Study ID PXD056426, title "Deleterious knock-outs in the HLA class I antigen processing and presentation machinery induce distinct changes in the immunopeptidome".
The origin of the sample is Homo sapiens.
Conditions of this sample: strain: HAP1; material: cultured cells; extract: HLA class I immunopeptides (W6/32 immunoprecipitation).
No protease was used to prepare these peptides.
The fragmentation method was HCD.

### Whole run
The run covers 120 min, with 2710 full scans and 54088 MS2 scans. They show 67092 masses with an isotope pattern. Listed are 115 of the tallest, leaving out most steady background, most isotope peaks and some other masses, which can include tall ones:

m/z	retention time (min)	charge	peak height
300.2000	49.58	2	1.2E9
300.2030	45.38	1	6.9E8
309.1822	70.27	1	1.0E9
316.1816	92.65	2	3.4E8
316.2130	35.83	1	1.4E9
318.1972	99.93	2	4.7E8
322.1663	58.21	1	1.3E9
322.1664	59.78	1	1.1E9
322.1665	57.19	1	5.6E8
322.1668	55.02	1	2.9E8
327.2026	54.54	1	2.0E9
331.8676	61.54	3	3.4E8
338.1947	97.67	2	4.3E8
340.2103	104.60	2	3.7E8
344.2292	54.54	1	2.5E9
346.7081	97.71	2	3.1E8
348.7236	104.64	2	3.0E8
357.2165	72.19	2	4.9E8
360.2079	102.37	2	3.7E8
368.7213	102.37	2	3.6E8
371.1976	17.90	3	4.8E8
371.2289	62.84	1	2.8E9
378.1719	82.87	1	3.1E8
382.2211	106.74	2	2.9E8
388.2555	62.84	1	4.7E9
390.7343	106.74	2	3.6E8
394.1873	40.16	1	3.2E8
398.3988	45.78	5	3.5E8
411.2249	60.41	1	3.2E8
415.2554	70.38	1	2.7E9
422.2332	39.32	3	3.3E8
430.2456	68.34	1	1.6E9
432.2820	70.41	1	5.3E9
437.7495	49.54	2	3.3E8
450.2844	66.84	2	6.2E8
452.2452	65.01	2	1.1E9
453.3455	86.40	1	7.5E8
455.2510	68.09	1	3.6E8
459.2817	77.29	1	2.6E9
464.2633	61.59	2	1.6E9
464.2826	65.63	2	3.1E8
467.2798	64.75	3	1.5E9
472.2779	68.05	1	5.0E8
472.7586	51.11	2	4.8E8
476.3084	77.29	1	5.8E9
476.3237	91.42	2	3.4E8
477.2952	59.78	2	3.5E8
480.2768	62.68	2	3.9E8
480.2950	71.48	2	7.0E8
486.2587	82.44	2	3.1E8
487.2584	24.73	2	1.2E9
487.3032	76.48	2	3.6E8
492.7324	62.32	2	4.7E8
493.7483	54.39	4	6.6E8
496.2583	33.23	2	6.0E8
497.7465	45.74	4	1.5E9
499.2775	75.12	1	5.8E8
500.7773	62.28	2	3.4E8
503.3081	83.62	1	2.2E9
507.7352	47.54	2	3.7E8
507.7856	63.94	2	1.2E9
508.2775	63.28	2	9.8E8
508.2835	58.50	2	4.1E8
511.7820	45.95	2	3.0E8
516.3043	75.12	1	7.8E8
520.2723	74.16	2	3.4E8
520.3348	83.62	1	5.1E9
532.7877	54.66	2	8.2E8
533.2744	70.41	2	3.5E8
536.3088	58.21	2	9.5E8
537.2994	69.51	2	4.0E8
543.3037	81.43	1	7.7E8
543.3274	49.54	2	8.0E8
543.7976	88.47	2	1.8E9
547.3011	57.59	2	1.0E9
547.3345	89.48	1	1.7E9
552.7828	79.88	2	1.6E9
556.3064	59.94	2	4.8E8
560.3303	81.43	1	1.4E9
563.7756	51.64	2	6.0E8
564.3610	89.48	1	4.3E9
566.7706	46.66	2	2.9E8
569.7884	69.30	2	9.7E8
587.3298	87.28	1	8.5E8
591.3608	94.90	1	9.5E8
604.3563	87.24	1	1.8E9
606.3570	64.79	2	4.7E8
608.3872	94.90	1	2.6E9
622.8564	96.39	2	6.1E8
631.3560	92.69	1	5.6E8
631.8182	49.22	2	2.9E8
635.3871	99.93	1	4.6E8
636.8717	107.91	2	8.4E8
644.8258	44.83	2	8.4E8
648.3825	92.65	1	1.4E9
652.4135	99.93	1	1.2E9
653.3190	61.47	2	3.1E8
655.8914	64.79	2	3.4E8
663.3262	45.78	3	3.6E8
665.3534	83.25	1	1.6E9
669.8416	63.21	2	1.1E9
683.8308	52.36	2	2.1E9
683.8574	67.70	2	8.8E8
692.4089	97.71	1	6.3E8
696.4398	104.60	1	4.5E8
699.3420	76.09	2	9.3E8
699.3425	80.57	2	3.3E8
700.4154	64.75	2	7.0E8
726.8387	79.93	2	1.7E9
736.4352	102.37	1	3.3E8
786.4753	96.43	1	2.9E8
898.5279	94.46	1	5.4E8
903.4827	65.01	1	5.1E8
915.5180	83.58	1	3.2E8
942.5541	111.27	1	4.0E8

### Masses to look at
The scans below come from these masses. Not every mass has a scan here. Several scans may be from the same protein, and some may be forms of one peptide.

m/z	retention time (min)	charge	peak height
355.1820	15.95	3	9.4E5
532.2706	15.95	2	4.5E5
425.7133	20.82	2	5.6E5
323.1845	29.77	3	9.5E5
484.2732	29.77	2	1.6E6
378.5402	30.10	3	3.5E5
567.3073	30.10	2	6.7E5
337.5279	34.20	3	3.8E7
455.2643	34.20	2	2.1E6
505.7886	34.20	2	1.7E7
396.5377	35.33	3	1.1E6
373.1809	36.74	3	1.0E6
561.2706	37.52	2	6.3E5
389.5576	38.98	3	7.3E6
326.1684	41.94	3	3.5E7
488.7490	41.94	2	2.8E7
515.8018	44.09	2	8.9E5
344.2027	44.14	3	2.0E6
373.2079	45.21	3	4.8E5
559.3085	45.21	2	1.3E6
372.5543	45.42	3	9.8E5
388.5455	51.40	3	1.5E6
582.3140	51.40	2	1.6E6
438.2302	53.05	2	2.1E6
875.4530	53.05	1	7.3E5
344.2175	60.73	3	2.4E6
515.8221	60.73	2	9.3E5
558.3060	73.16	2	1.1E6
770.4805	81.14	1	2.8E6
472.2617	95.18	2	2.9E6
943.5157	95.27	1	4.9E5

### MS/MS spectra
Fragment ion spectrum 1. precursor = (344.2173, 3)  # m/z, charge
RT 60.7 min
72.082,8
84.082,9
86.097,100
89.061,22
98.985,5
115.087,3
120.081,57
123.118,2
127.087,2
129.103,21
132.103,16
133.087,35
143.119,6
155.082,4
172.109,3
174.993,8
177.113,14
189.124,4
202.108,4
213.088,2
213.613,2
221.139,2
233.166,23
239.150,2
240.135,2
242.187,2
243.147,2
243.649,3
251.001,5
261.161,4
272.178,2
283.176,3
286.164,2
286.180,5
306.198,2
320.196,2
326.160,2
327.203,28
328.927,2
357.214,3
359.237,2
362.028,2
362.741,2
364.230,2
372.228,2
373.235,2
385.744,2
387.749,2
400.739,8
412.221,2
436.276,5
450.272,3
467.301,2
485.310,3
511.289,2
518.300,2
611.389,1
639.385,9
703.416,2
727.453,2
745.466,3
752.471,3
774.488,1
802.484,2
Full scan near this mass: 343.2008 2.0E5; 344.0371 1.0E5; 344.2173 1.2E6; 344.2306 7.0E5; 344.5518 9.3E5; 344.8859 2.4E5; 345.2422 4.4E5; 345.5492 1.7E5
Peak annotations: 86.10 imm. L/I, 120.08 imm. F, 233.17 a2, 132.10 y1, 84.08 imm. K-NH3, 72.08 imm. V, 286.18 y3, 261.16 b2, 155.08 int(PG), 189.12 y2, 450.27 b8^2, 485.31 int(KEKV), 357.21 int(EKV), 752.47 y7-H2O, 745.47 b6, 364.23 b6-H2O^2, 373.24 b6^2, 727.45 b6-H2O, 518.30 b4, 127.09 int(PG-CO), 372.23 b3-NH3, 385.74 y7^2, 242.19 int(LK), 243.15 b2-H2O
Rank 1: FLKEKVPGI
ID confidence: almost certain
From: Threonylcarbamoyladenosine tRNA methylthiotransferase (CDKAL1, Q5VV42)

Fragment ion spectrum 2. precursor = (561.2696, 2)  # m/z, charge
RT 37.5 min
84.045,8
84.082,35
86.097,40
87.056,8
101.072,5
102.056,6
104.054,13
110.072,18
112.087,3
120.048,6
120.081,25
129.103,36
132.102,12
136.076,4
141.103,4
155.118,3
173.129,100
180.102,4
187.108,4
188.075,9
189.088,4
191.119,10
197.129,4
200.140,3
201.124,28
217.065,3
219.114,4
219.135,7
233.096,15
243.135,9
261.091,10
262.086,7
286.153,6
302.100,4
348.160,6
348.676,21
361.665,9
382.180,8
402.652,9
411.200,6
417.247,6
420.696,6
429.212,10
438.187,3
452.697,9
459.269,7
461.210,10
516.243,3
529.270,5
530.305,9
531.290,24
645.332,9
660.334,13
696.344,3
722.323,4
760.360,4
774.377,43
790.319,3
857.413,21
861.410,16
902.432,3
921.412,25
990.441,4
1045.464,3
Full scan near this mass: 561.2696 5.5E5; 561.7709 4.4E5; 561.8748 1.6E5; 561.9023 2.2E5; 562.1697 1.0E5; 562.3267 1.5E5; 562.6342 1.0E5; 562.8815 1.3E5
Peak annotations: 173.13 a2, 774.38 y6, 86.10 imm. L/I, 201.12 b2, 921.41 y7, 531.29 y4, 857.41 y7-CH4SO, 660.33 y5, 104.05 imm. M, 132.10 y1, 461.21 y7^2, 429.21 y7-CH4SO^2, 243.14 y2-H2O, 452.70 y7-NH3^2, 84.05 imm. E-H2O, 87.06 imm. N, 262.09 int(M[Oxidation]N), 417.25 y3, 102.06 imm. E, 348.16 b3, 286.15 int(RE), 529.27 p-CH4SO^2, 990.44 b8, 112.09 imm. R-NH3
Rank 1: SLM[Oxidation]NENREL
ID confidence: almost certain
From: Coiled-coil domain-containing protein 18 (CCDC18, Q5T9S5)
Likely also present: METDDAGNRL/2 at m/z 561.25, with 261.09 b2, 459.27 y4, 530.31 y5, 645.33 y6, 760.36 y7, 861.41 y8

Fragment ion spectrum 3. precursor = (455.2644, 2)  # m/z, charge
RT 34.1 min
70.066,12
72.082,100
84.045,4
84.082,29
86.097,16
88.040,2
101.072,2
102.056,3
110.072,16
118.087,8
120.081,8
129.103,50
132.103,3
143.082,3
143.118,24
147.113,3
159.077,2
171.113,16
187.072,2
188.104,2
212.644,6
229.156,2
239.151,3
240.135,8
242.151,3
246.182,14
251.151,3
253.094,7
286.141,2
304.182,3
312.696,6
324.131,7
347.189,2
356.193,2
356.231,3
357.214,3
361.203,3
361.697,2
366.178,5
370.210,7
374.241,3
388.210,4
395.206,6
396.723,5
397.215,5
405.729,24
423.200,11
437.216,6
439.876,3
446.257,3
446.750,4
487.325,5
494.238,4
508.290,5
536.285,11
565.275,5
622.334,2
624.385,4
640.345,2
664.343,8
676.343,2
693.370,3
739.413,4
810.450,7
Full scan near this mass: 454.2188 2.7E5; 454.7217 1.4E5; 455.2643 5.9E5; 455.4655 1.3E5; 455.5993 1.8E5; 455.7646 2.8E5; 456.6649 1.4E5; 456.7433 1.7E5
Peak annotations: 72.08 imm. V, 84.08 imm. K-NH3, 143.12 a2, 405.73 y7^2, 110.07 imm. H, 86.10 imm. L/I, 171.11 b2, 246.18 y2, 423.20 b4, 536.29 b5, 664.34 b6, 118.09 y1, 810.45 y7, 324.13 int(ADH), 370.21 y6^2, 253.09 int(DH), 437.22 int(ADHI), 312.70 y5^2, 395.21 a4, 366.18 int(DHI), 396.72 b7^2, 508.29 a5, 487.33 y4, 397.22 y7-NH3^2, 624.39 y5, 84.05 imm. Q-NH3, 446.75 p-NH3^2, 739.41 y6, 494.24 int(DHIQ), 388.21 b7-NH3^2, 251.15 int(HI), 357.21 y3-NH3, 242.15 int(IQ), 356.23 y3-H2O, 374.24 y3, 446.26 p-H2O^2, 361.20 y6-H2O^2, 304.18 y5-NH3^2, 159.08 int(AD-CO), 88.04 imm. D, 361.70 y6-NH3^2, 101.07 imm. Q, 229.16 y2-NH3, 286.14 b3, 187.07 int(AD)
Rank 1: VADHIQKV
ID confidence: almost certain
From: Coatomer subunit gamma-1 (COPG1, Q9Y678)

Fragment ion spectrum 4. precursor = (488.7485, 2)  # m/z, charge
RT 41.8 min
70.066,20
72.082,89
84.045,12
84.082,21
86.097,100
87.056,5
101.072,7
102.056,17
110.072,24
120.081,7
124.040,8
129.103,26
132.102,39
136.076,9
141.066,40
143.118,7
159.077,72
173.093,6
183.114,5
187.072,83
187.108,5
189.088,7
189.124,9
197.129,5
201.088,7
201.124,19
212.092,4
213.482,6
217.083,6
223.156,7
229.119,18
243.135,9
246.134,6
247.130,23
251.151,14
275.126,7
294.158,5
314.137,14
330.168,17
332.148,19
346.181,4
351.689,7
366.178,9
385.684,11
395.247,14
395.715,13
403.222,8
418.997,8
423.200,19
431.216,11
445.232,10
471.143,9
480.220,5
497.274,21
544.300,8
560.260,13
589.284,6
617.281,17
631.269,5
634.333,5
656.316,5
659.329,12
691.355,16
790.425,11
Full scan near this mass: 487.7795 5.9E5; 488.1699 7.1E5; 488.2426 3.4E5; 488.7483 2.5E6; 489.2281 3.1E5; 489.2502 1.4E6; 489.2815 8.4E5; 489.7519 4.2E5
Peak annotations: 86.10 imm. L/I, 72.08 imm. V, 187.07 b2, 159.08 a2, 132.10 y1, 110.07 imm. H, 247.13 y2, 497.27 y4, 332.15 int(GHH), 423.20 b8^2, 229.12 y2-H2O, 617.28 b6, 102.06 imm. E, 691.36 y6, 251.15 int(HI), 395.72 y7^2, 84.05 imm. E-H2O, 790.43 y7, 431.22 int(VGHH), 445.23 int(GHHI), 366.18 int(HID), 275.13 int(HH), 223.16 int(HI-CO), 589.28 a6, 480.22 b5, 634.33 y5, 294.16 int(VGH), 346.18 y6^2
Rank 1: GEVGHHIDL
ID confidence: almost certain
From: Cullin-associated NEDD8-dissociated protein 1 (CAND1, Q86VP6)

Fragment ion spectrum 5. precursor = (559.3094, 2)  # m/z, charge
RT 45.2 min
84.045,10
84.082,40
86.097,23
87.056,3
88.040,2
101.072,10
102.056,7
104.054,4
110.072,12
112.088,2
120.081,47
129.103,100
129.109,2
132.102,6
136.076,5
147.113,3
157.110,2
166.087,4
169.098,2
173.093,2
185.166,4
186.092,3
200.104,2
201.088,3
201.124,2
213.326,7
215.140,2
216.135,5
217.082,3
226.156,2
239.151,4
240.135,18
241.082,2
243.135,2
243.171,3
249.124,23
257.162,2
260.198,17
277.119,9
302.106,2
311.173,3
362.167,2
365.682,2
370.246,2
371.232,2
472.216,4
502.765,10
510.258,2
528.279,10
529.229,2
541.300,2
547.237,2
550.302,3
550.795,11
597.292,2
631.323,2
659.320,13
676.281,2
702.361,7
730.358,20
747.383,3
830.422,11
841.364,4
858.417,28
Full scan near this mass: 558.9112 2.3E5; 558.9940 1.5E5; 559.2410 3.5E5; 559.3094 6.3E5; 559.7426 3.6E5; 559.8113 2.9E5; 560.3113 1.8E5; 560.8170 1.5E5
Peak annotations: 84.08 imm. K-NH3, 858.42 b7, 86.10 imm. L/I, 730.36 b6, 260.20 y2, 659.32 b5, 830.42 a7, 550.80 p-NH3^2, 528.28 b4, 101.07 imm. Q, 84.05 imm. E-H2O, 702.36 a6, 102.06 imm. E, 132.10 y1, 104.05 imm. M, 550.30 p-H2O^2, 243.17 y2-NH3, 631.32 a5, 371.23 y3-NH3, 365.68 b6^2, 370.25 y3-H2O, 112.09 imm. R-NH3
Rank 1: REIEMAQKL
ID confidence: almost certain
From: Focal adhesion kinase 1 (PTK2, Q05397)

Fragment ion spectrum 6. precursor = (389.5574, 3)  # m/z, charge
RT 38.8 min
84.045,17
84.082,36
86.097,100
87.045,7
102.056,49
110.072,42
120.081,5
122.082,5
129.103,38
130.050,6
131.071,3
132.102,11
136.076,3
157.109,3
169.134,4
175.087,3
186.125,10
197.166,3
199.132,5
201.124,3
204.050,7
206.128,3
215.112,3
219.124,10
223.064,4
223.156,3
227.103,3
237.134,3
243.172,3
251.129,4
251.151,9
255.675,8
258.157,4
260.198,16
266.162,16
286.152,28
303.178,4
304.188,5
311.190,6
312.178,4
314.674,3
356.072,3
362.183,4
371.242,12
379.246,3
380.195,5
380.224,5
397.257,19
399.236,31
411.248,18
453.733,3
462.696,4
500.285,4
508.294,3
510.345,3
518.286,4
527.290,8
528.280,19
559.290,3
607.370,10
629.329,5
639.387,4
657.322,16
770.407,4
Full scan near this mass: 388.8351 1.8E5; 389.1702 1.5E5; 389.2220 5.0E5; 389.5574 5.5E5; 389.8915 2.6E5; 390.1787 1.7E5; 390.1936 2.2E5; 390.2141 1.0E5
Peak annotations: 86.10 imm. L/I, 102.06 imm. E, 110.07 imm. H, 84.08 imm. K-NH3, 399.24 b3, 286.15 b2, 528.28 b4, 397.26 y3, 84.05 imm. E-H2O, 260.20 y2, 657.32 b5, 266.16 int(HK), 371.24 a3, 132.10 y1, 251.15 int(LH), 255.68 y4^2, 311.19 y5-H2O^2, 199.13 y3^2, 629.33 a5, 380.20 int(ELH), 639.39 y5, 518.29 b8^2, 500.29 a4, 770.41 b6, 362.18 int(ELH-H2O), 258.16 a2, 510.35 y4, 379.25 y3-H2O, 223.16 int(LH-CO), 508.29 int(ELHK), 243.17 y2-NH3
Rank 1: REIEELHKL
ID confidence: almost certain
From: Protein orai-2 (ORAI2, Q96SN7)

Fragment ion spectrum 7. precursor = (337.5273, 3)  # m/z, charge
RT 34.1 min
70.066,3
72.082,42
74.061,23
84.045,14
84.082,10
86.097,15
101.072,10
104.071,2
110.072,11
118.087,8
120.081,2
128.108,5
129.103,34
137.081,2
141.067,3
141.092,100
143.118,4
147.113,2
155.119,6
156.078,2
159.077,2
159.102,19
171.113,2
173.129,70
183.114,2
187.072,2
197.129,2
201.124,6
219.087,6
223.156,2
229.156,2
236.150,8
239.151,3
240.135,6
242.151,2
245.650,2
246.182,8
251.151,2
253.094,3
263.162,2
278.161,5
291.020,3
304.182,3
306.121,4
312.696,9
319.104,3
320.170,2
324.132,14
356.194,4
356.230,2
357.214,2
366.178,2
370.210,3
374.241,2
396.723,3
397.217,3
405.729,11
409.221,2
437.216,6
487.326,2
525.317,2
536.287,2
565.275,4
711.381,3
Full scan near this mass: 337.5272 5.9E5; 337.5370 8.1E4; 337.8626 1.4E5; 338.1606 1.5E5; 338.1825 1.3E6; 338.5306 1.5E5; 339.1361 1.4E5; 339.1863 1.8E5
Compared with scan 3, this peptide measures about 101.05 Da heavier. Shared peaks include that scan's y1, y2, y3, y4, y5^2, y6^2 and y7^2.
Peak annotations: 173.13 a2, 72.08 imm. V, 74.06 a1, 86.10 imm. L/I, 84.05 imm. Q-NH3, 324.13 int(ADH), 110.07 imm. H, 405.73 y7^2, 84.08 imm. K-NH3, 101.07 imm. Q, 312.70 y5^2, 246.18 y2, 118.09 y1, 201.12 b2, 437.22 int(ADHI), 143.12 int(VA-CO), 253.09 int(DH), 304.18 y5-NH3^2, 370.21 y6^2, 396.72 y7-H2O^2, 397.22 y7-NH3^2, 242.15 int(IQ), 487.33 y4, 251.15 int(HI), 171.11 int(VA), 356.23 y3-H2O, 187.07 int(AD), 366.18 int(DHI), 159.08 int(AD-CO), 229.16 y2-NH3, 357.21 y3-NH3, 374.24 y3, 223.16 int(HI-CO), 183.11 b2-H2O
Rank 1: TVADHIQKV
ID confidence: almost certain
From: Coatomer subunit gamma-1 (COPG1, Q9Y678)

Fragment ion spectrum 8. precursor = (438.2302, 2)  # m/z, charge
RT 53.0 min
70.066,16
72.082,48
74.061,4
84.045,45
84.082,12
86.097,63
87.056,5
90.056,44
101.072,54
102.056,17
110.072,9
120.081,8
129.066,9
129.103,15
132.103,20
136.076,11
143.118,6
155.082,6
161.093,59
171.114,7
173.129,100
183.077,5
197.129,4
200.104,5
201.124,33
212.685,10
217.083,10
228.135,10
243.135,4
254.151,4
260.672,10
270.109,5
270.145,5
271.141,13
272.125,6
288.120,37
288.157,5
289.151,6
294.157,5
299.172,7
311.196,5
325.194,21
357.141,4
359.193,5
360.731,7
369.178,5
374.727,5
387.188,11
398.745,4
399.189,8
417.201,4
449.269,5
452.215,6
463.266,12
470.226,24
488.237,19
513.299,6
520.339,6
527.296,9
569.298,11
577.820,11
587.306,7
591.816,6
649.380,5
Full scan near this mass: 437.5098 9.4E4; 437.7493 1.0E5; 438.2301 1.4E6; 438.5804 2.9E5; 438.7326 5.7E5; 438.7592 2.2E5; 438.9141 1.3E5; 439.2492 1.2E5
Peak annotations: 173.13 a2, 86.10 imm. L/I, 161.09 y2, 101.07 imm. Q, 72.08 imm. V, 84.05 imm. E-H2O, 90.06 y1, 288.12 int(SEA), 201.12 b2, 470.23 b5-H2O, 488.24 b5, 102.06 imm. E, 271.14 y3-H2O, 569.30 b6-H2O, 387.19 int(SEAV), 228.14 int(VQ), 217.08 int(SE), 399.19 b4-H2O, 587.31 b6, 299.17 int(AVQ), 171.11 int(AV), 143.12 int(AV-CO), 289.15 y3, 272.13 y3-NH3, 200.10 int(QA), 270.11 int(SEA-H2O), 288.16 b3, 270.15 b3-H2O, 417.20 b4
Rank 1: SLSEAVQAA
ID confidence: highly likely
From: Amyloid beta precursor protein binding family B member 1 (APBB1, O00213)

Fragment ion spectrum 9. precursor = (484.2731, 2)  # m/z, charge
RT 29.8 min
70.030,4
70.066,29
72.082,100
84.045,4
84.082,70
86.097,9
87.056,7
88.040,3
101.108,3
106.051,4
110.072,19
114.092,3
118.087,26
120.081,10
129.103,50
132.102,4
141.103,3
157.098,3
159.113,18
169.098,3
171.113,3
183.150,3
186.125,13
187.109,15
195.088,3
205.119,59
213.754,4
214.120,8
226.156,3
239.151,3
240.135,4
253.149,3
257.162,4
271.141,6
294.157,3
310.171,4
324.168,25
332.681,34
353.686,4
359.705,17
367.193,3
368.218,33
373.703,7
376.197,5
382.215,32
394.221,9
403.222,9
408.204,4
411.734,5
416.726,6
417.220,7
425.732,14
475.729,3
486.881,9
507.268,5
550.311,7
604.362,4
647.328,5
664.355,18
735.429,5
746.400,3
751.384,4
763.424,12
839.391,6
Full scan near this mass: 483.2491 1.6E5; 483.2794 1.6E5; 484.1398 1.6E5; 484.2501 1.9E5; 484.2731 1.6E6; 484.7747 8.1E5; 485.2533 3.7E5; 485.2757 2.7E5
Peak annotations: 72.08 imm. V, 84.08 imm. K-NH3, 205.12 y2, 129.10 int(GV-CO), 332.68 b6^2, 382.22 b7^2, 118.09 y1, 324.17 b6-NH3^2, 110.07 imm. H, 664.36 b6, 187.11 y2-H2O, 425.73 b8^2, 186.13 int(VN-CO), 763.42 b7, 394.22 b3, 214.12 int(VN), 417.22 b8-NH3^2, 550.31 b5, 373.70 b7-NH3^2, 87.06 imm. N, 416.73 b8-H2O^2, 271.14 int(GVN), 647.33 b6-NH3, 735.43 a7, 408.20 int(HGVN), 240.14 b2-NH3, 257.16 b2, 84.05 imm. Q-NH3, 294.16 int(HGV), 746.40 b7-NH3, 239.15 b2-H2O, 101.11 a1, 195.09 int(HG), 157.10 int(GV)
Rank 1: KQHGVNVSV
ID confidence: almost certain
From: Ubiquitin-associated protein 2-like (UBAP2L, Q14157)

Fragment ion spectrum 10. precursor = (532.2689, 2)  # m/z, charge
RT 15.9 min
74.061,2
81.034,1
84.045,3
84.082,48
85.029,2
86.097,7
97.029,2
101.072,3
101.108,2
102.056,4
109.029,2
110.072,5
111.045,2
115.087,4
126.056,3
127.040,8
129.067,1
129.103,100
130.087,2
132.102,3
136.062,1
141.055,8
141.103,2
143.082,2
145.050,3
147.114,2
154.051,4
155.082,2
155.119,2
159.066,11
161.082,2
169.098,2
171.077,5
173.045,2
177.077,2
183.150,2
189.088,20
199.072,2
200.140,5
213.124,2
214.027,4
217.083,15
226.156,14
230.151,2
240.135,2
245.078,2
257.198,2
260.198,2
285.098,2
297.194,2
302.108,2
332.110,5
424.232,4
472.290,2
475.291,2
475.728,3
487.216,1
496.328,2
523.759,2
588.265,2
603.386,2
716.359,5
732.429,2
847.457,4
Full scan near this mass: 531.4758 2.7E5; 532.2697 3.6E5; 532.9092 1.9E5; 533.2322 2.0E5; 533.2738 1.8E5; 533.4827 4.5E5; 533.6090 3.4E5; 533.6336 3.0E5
Peak annotations: 84.08 imm. K-NH3, 189.09 a2, 217.08 b2, 86.10 imm. L/I, 332.11 b3, 847.46 y7, 424.23 y7^2, 102.06 imm. E, 84.05 imm. E-H2O, 132.10 y1, 603.39 y5, 74.06 imm. T, 260.20 y2, 475.29 y4, 523.76 p-NH3^2, 199.07 b2-H2O, 101.11 imm. K, 732.43 y6
Rank 1: SEDEKNTKL
ID confidence: almost certain
From: E3 ubiquitin-protein ligase HECTD1 (HECTD1, Q9ULT8)

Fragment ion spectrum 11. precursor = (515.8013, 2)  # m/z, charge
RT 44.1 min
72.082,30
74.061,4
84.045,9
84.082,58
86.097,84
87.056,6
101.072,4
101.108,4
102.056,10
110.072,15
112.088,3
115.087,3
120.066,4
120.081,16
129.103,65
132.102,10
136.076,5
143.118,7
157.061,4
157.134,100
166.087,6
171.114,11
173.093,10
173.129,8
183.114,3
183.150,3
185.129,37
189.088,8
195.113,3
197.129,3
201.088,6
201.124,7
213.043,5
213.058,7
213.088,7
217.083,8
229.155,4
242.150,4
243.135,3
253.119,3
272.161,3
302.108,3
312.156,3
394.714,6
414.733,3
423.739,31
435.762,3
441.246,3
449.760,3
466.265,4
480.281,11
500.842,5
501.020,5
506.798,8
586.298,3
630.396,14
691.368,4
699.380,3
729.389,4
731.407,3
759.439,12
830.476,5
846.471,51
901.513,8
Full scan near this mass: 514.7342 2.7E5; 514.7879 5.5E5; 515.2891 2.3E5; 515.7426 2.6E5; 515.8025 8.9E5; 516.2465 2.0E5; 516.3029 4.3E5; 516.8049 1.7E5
Peak annotations: 157.13 a2, 86.10 imm. L/I, 84.08 imm. K-NH3, 846.47 y7, 185.13 b2, 423.74 y7^2, 72.08 imm. V, 630.40 y5, 759.44 y6, 480.28 y8^2, 102.06 imm. E, 84.05 imm. E-H2O, 217.08 int(SE), 173.13 int(LS-CO), 506.80 p-H2O^2, 189.09 int(SE-CO), 201.12 int(LS), 229.16 y2-NH3, 101.11 imm. K, 112.09 imm. R-NH3, 272.16 b3, 414.73 y7-H2O^2, 183.11 int(LS-H2O)
Rank 1: ALSEDIRKV
ID confidence: almost certain
From: Rootletin (CROCC, Q5TZA2)

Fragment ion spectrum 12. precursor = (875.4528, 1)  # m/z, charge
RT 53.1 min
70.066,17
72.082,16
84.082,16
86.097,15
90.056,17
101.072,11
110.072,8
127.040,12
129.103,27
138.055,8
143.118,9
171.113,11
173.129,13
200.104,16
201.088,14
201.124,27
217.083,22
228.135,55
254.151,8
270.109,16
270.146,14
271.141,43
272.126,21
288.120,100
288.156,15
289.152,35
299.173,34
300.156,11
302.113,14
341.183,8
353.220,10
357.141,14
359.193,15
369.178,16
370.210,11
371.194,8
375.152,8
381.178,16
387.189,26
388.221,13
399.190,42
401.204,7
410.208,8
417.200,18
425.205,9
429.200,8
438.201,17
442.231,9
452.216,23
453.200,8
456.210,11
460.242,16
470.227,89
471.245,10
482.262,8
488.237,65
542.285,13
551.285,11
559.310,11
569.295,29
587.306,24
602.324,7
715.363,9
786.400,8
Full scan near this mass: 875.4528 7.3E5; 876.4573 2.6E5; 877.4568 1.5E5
Same neutral mass as scan 8, at another charge and at about the same time. Shared peaks include scan 8's b2, b3, b4, b5, b6, y1 and y3.
Peak annotations: 288.12 int(SEA), 470.23 b5-H2O, 488.24 b5, 271.14 y3-H2O, 399.19 b4-H2O, 289.15 y3, 299.17 int(AVQ), 569.30 b6-H2O, 201.12 b2, 387.19 int(SEAV), 587.31 b6, 417.20 b4, 90.06 y1, 270.11 int(SEA-H2O), 72.08 imm. V, 460.24 a5, 288.16 b3, 86.10 imm. L/I, 173.13 a2, 388.22 y4, 300.16 int(EAV), 370.21 y4-H2O, 101.07 imm. Q, 559.31 a6, 715.36 b7, 442.23 y5-NH3, 371.19 y4-NH3, 786.40 b8, 401.20 int(LSEA)
Rank 1: SLSEAVQAA
ID confidence: almost certain
From: Amyloid beta precursor protein binding family B member 1 (APBB1, O00213)

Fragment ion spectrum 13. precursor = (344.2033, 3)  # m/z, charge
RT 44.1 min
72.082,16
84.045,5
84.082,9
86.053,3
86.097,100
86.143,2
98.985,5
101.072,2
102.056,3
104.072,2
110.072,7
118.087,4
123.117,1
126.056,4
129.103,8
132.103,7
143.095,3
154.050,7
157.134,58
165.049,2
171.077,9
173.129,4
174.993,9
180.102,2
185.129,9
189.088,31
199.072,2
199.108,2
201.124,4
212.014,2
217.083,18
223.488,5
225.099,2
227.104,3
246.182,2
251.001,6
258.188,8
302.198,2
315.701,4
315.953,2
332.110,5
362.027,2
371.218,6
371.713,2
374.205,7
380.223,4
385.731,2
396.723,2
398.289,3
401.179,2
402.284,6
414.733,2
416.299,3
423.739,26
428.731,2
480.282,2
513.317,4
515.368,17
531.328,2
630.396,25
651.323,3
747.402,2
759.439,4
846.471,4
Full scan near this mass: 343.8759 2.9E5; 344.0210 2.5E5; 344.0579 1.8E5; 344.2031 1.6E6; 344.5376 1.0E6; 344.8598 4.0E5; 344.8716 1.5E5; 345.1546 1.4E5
The same neutral mass as scan 11, at another charge and at about the same time. Shared peaks include that scan's b2, y5, y6, y7, y7^2 and y8^2.
Peak annotations: 86.10 imm. L/I, 157.13 a2, 189.09 int(SE-CO), 423.74 y7^2, 630.40 y5, 217.08 int(SE), 515.37 y4, 72.08 imm. V, 185.13 b2, 84.08 imm. K-NH3, 258.19 y4^2, 371.22 y6-H2O^2, 402.28 y3, 332.11 int(SED), 84.05 imm. E-H2O, 173.13 int(LS-CO), 759.44 y6, 380.22 y6^2, 315.70 y5^2, 846.47 y7, 118.09 y1, 201.12 int(LS), 513.32 int(DIRK), 398.29 int(IRK), 102.06 imm. E, 199.07 int(SE-H2O), 414.73 y7-H2O^2, 480.28 y8^2, 371.71 y6-NH3^2, 246.18 y2
Rank 1: ALSEDIRKV
ID confidence: almost certain
From: Rootletin (CROCC, Q5TZA2)

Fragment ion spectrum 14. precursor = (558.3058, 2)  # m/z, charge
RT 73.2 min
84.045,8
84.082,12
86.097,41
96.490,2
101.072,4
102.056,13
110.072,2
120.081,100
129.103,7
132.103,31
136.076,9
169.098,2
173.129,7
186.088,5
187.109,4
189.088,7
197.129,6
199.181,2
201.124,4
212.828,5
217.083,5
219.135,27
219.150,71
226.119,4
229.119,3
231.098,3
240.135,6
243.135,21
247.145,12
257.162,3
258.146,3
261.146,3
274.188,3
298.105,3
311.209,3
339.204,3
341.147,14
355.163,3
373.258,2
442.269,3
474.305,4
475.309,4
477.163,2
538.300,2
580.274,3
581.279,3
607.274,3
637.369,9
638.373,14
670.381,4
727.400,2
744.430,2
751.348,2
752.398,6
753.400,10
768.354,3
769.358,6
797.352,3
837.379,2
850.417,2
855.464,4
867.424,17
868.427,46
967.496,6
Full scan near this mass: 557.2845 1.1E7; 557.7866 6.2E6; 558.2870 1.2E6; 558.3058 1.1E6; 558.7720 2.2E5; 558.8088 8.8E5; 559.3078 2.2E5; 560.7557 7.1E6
Peak annotations: 86.10 imm. L/I, 132.10 y1, 243.14 y2-H2O, 102.06 imm. E, 84.08 imm. K-NH3, 84.05 imm. E-H2O, 240.14 b2-H2O, 855.46 b8, 101.07 imm. Q, 670.38 b6, 442.27 b4, 258.15 b2, 261.15 y2, 727.40 b7
Rank 1: KEAIDLGQEL
ID confidence: almost certain
From: Coiled-coil domain-containing protein 18 (CCDC18, Q5T9S5)

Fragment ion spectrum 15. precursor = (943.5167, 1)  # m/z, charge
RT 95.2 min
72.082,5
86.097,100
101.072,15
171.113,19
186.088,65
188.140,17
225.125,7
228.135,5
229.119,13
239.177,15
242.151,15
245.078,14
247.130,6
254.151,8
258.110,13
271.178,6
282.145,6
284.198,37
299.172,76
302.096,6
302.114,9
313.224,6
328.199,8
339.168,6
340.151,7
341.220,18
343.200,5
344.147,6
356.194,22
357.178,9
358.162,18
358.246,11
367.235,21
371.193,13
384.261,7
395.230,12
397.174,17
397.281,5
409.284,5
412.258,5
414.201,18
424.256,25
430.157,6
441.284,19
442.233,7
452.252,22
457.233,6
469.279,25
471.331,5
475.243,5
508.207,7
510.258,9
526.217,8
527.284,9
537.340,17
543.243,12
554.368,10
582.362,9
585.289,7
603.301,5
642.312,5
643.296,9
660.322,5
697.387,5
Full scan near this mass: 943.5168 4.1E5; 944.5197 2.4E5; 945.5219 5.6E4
Peak annotations: 86.10 imm. L/I, 299.17 int(IGQ), 284.20 b3, 469.28 b5, 452.25 b5-NH3, 171.11 b2, 441.28 a5, 341.22 b4, 358.16 int(LDE), 414.20 int(GQLD), 101.07 imm. Q, 229.12 y2-H2O, 554.37 a6, 357.18 int(QLD), 643.30 y6-NH3, 582.36 b6, 340.15 int(LDE-H2O), 585.29 y5-H2O, 247.13 y2, 457.23 y4-H2O, 344.15 y3-H2O, 313.22 a4, 660.32 y6, 475.24 y4, 412.26 int(LIGQ), 697.39 b7, 603.30 y5, 72.08 imm. V, 642.31 y6-H2O
Rank 1: GLIGQLDEV
ID confidence: highly likely
From: BAG family molecular chaperone regulator 5 (BAG5, Q9UL15)

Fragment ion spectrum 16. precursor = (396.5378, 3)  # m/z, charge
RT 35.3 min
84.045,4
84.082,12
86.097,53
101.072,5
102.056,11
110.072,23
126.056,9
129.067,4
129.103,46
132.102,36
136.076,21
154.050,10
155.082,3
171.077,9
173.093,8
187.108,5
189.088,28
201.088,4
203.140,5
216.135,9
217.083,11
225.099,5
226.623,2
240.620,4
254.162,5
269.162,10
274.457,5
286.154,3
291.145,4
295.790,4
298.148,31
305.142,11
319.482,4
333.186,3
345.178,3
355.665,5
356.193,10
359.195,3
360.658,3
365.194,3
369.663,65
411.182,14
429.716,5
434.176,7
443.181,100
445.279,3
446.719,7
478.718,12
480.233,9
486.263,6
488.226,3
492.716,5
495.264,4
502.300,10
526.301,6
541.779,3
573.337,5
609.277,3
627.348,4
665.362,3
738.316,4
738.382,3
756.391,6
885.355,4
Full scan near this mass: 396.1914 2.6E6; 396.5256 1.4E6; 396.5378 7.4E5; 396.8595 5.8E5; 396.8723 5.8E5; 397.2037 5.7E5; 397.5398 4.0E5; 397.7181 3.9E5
Peak annotations: 86.10 imm. L/I, 132.10 y1, 189.09 a2, 110.07 imm. H, 84.08 imm. K-NH3, 102.06 imm. E, 217.08 b2, 269.16 y2, 356.19 y3, 526.30 y5, 756.39 y7, 486.26 y9^2, 627.35 y6, 84.05 imm. E-H2O, 345.18 int(ESK), 359.20 int(KET), 541.78 y10-H2O^2, 738.38 y7-H2O
Rank 1: SESKETGLSHL
ID confidence: almost certain
From: Coatomer subunit gamma-1 (COPG1, Q9Y678)
Likely also present: REGHEEM[Oxidation]VAL/3 at m/z 396.19, with 203.14 y2, 286.15 b2, 480.23 b4, 609.28 b5, 738.32 b6, 885.36 b7

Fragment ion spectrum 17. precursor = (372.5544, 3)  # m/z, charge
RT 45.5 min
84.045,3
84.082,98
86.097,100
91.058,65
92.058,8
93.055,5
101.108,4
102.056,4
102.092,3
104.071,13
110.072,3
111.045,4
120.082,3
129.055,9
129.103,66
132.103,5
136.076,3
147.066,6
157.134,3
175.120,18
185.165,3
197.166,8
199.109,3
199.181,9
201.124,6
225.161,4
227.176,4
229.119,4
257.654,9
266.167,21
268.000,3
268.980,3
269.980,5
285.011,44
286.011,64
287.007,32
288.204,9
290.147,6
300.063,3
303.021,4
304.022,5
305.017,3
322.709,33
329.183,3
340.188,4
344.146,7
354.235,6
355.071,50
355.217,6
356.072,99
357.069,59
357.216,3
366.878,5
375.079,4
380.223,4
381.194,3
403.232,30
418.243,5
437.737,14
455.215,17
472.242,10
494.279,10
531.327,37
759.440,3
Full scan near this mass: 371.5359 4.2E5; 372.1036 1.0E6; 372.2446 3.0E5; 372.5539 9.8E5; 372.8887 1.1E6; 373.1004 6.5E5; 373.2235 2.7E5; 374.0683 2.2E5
Peak annotations: 86.10 imm. L/I, 84.08 imm. K-NH3, 531.33 y4, 322.71 y5^2, 403.23 y3, 266.17 y4^2, 455.22 b4-NH3, 437.74 y7^2, 472.24 b4, 494.28 y8^2, 257.65 y4-NH3^2, 288.20 y2, 344.15 int(LDD), 132.10 y1, 366.88 p-NH3^3, 225.16 b2-NH3, 340.19 b3-NH3, 380.22 y6^2, 101.11 a1, 759.44 y6, 357.22 b3
Rank 1: KLDDIKDRI
ID confidence: almost certain
From: Serine/threonine-protein kinase N2 (PKN2, Q16513)

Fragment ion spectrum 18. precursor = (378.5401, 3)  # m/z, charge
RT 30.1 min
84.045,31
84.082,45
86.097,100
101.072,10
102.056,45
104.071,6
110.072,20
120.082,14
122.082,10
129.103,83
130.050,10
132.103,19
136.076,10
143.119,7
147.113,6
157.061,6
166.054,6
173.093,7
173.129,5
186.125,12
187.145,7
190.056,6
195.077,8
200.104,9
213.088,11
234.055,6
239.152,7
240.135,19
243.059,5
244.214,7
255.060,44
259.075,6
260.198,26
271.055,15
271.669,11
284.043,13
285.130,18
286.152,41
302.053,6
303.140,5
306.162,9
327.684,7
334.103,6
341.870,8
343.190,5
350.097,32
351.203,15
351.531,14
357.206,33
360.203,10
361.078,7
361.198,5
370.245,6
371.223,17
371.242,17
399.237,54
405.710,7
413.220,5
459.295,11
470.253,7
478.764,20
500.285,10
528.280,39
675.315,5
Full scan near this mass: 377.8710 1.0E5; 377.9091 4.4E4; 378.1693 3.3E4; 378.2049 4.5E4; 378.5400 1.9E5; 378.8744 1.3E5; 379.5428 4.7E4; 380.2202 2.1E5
Compared with scan 5, the neutral mass is about 15.99 Da heavier. Shared peaks include scan 5's b4, y1 and y2. Moved by the same mass: that scan's b5 to 675.32.
Peak annotations: 86.10 imm. L/I, 399.24 b3, 84.08 imm. K-NH3, 102.06 imm. E, 286.15 b2, 528.28 b4, 357.21 p-CH4SO^3, 84.05 imm. E-H2O, 260.20 y2, 132.10 y1, 371.24 a3, 459.30 y4, 101.07 imm. Q, 500.29 a4, 370.25 y3-H2O, 675.32 b5
Rank 1: REIEM[Oxidation]AQKL
ID confidence: almost certain
From: Focal adhesion kinase 1 (PTK2, Q05397)

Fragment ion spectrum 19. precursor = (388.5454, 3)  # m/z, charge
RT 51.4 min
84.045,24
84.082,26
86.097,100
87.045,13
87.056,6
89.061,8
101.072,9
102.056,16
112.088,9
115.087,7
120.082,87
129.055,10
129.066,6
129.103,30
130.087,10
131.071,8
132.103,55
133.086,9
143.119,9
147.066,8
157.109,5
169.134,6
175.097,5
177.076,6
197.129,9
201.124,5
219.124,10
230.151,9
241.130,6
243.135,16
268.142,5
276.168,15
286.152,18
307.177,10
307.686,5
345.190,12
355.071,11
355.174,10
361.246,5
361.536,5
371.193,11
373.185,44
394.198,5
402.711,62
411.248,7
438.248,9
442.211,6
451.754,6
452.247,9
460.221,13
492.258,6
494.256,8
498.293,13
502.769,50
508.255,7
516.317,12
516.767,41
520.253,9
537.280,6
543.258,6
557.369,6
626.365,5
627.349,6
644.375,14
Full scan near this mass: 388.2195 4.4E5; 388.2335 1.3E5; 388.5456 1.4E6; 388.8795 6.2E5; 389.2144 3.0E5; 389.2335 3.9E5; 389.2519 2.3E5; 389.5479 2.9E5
Peak annotations: 86.10 imm. L/I, 120.08 imm. F, 402.71 b6^2, 132.10 y1, 373.19 b3, 516.77 b8^2, 84.05 imm. E-H2O, 286.15 b2, 102.06 imm. E, 243.14 y2-H2O, 644.38 y5, 345.19 a3, 516.32 y4, 355.17 b3-H2O, 101.07 imm. Q, 520.25 b4, 112.09 imm. R-NH3, 452.25 b7^2, 508.26 b8-NH3^2, 492.26 a4, 627.35 y5-NH3, 268.14 b2-H2O, 626.37 y5-H2O, 394.20 b6-NH3^2
Rank 1: RESFQRVEL
ID confidence: almost certain
From: NF-kappa-B inhibitor-interacting Ras-like protein 2 (NKIRAS2, Q9NYR9)

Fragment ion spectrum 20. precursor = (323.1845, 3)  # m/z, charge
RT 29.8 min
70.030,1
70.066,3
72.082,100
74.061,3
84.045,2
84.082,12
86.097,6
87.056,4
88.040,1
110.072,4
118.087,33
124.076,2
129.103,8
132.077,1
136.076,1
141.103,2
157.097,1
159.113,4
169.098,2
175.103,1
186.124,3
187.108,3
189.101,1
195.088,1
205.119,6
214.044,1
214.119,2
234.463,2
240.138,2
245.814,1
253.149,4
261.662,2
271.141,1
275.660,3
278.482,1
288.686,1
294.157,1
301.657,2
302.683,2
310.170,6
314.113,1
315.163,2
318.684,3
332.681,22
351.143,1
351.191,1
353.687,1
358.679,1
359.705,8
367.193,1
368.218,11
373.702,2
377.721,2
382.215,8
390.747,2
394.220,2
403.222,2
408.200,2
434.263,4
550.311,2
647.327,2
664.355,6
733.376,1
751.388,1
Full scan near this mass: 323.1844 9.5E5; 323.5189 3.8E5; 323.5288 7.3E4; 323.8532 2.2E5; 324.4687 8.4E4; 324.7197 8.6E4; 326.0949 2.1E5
The same neutral mass as scan 9, in a different charge state and at about the same time. The peaks in common include that scan's b3, b5, b6, b6^2, b7^2, y1 and y2.
Peak annotations: 72.08 imm. V, 118.09 y1, 332.68 b6^2, 84.08 imm. K-NH3, 382.22 b7^2, 129.10 int(GV-CO), 664.36 b6, 205.12 y2, 87.06 imm. N, 110.07 imm. H, 186.12 int(VN-CO), 187.11 y2-H2O, 275.66 b5^2, 408.20 int(HGVN), 240.14 b2-NH3, 550.31 b5, 373.70 b7-NH3^2, 647.33 b6-NH3, 394.22 b3, 214.12 int(VN), 84.05 imm. Q-NH3, 157.10 int(GV), 189.10 b3-NH3^2, 294.16 int(HGV), 271.14 int(GVN), 195.09 int(HG)
Rank 1: KQHGVNVSV
ID confidence: almost certain
From: Ubiquitin-associated protein 2-like (UBAP2L, Q14157)

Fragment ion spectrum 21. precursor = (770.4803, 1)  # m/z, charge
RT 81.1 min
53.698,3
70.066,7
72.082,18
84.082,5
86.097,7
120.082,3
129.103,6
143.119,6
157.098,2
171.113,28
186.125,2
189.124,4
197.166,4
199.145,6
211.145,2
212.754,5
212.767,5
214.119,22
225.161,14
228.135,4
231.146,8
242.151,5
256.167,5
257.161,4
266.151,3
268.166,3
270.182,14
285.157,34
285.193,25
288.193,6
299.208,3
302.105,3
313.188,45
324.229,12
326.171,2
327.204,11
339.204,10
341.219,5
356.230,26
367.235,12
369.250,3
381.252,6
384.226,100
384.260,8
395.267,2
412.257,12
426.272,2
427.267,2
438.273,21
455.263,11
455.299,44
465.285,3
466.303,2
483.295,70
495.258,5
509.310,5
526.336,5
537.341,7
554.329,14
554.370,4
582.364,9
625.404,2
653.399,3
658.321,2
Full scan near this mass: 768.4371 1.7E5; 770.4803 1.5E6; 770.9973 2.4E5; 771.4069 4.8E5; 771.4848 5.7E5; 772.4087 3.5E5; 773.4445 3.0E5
Peak annotations: 384.23 b5, 483.30 b6, 313.19 int(GVVG), 455.30 a6, 285.16 int(VGAG), 171.11 y2-H2O, 356.23 a5, 72.08 imm. V, 270.18 y3-H2O, 327.20 b4, 582.36 b7, 86.10 imm. L/I, 288.19 y3, 199.15 b2, 256.17 b3, 228.14 int(VGA), 189.12 y2, 554.37 a7, 369.25 y4-H2O, 465.29 b6-H2O, 299.21 a4
Rank 1: VVGAGVVGL
ID confidence: more likely than not
Other possibilities: GVVAGVVAV [less likely]
Another sequence also explains some of the peaks.

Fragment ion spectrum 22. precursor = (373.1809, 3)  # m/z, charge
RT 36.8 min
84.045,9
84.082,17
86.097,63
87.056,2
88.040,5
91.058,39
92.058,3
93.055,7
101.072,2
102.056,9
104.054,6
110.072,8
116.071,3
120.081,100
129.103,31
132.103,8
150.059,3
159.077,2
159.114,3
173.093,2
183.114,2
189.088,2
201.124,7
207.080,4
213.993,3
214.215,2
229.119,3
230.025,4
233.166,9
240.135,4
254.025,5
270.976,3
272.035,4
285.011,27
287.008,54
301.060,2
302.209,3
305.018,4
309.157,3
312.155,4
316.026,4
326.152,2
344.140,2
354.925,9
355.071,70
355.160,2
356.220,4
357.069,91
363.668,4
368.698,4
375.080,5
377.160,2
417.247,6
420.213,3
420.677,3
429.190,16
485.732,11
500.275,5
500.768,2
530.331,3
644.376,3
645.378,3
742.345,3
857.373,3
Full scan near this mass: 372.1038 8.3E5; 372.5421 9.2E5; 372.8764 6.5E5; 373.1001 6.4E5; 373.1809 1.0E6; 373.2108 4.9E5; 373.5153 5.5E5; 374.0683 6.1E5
Peak annotations: 120.08 imm. F, 86.10 imm. L/I, 429.19 y7^2, 485.73 y8^2, 233.17 a2, 84.05 imm. Q-NH3, 110.07 imm. H, 104.05 imm. M, 88.04 imm. D, 207.08 y2, 742.35 y6, 857.37 y7, 420.68 y7-NH3^2, 150.06 y1, 101.07 imm. Q, 344.14 y3, 87.06 imm. N
Rank 1: FLDNQRHGM
ID confidence: almost certain
From: Serine/threonine-protein kinase N2 (PKN2, Q16513)

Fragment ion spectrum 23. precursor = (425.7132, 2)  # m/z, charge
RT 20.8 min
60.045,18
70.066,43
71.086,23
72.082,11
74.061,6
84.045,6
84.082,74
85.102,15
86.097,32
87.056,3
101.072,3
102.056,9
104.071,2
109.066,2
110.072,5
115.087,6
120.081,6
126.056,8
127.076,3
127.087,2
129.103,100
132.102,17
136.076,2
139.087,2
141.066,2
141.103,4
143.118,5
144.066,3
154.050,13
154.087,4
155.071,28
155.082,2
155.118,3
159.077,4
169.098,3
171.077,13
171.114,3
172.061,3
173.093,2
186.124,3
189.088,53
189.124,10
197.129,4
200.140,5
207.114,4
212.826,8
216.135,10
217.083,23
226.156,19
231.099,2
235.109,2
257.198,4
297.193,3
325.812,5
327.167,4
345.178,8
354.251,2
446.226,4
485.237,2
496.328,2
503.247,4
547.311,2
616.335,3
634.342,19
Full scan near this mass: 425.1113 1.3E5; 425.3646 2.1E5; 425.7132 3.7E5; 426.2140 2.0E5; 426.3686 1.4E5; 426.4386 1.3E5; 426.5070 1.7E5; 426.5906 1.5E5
Relative to scan 16, this peptide measures about 337.18 Da lighter. Recurring here: that scan's b2 and y1. Moved by the same mass: scan 16's y5 to 189.12 (y2 here).
Peak annotations: 84.08 imm. K-NH3, 189.09 a2, 86.10 imm. L/I, 217.08 b2, 634.34 y6, 60.05 a1, 132.10 y1, 189.12 y2, 102.06 imm. E, 345.18 int(ESK), 74.06 imm. T, 84.05 imm. E-H2O, 446.23 int(SKET), 327.17 int(ESK-H2O), 171.11 y2-H2O, 616.34 y6-H2O, 547.31 y5
Rank 1: SESKETGL
ID confidence: highly likely
From: Coatomer subunit gamma-1 (COPG1, Q9Y678)

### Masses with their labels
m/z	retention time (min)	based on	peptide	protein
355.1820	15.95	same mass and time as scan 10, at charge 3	SEDEKNTKL	HECTD1
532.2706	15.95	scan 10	SEDEKNTKL	HECTD1
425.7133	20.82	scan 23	SESKETGL	COPG1
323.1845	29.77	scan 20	KQHGVNVSV	UBAP2L
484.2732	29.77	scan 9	KQHGVNVSV	UBAP2L
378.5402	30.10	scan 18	REIEM[Oxidation]AQKL	PTK2
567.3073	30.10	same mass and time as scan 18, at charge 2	REIEM[Oxidation]AQKL	PTK2
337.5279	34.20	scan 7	TVADHIQKV	COPG1
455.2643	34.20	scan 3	VADHIQKV	COPG1
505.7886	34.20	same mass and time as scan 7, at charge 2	TVADHIQKV	COPG1
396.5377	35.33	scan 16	SESKETGLSHL	COPG1
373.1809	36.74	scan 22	FLDNQRHGM	PKN2
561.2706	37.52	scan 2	SLM[Oxidation]NENREL	CCDC18
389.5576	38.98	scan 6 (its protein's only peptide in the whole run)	REIEELHKL	ORAI2 (rests on one peptide)
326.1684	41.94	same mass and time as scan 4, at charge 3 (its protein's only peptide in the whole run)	GEVGHHIDL	CAND1 (rests on one peptide)
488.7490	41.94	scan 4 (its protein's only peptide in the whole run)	GEVGHHIDL	CAND1 (rests on one peptide)
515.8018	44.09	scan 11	ALSEDIRKV	CROCC
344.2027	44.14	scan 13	ALSEDIRKV	CROCC
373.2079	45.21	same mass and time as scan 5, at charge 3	REIEMAQKL	PTK2
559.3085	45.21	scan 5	REIEMAQKL	PTK2
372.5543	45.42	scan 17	KLDDIKDRI	PKN2
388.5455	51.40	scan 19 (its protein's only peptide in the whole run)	RESFQRVEL	NKIRAS2 (rests on one peptide)
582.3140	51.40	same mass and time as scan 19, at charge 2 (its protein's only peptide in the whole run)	RESFQRVEL	NKIRAS2 (rests on one peptide)
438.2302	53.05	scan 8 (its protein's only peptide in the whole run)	SLSEAVQAA	APBB1 (rests on one peptide)
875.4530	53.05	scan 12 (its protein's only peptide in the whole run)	SLSEAVQAA	APBB1 (rests on one peptide)
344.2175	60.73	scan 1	FLKEKVPGI	CDKAL1
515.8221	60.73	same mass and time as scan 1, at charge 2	FLKEKVPGI	CDKAL1
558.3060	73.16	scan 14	KEAIDLGQEL	CCDC18
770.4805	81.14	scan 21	VVGAGVVGL (uncertain)	-
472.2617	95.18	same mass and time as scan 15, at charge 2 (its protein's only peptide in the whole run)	GLIGQLDEV	BAG5 (rests on one peptide)
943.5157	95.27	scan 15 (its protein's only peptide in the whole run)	GLIGQLDEV	BAG5 (rests on one peptide)

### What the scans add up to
- Scans 2 and 14: 2 peptides of Coiled-coil domain-containing protein 18 (CCDC18, Q5T9S5). These scans cover residues 359-367 and 1127-1136 of its 1454 residues.
- Scans 3, 7, 16 and 23: 4 peptides of Coatomer subunit gamma-1 (COPG1, Q9Y678). These scans cover residues 429-439 and 759-767 of its 874 residues.
- Scans 17 and 22: 2 peptides of Serine/threonine-protein kinase N2 (PKN2, Q16513). These scans cover residues 44-52 and 454-462 of its 984 residues.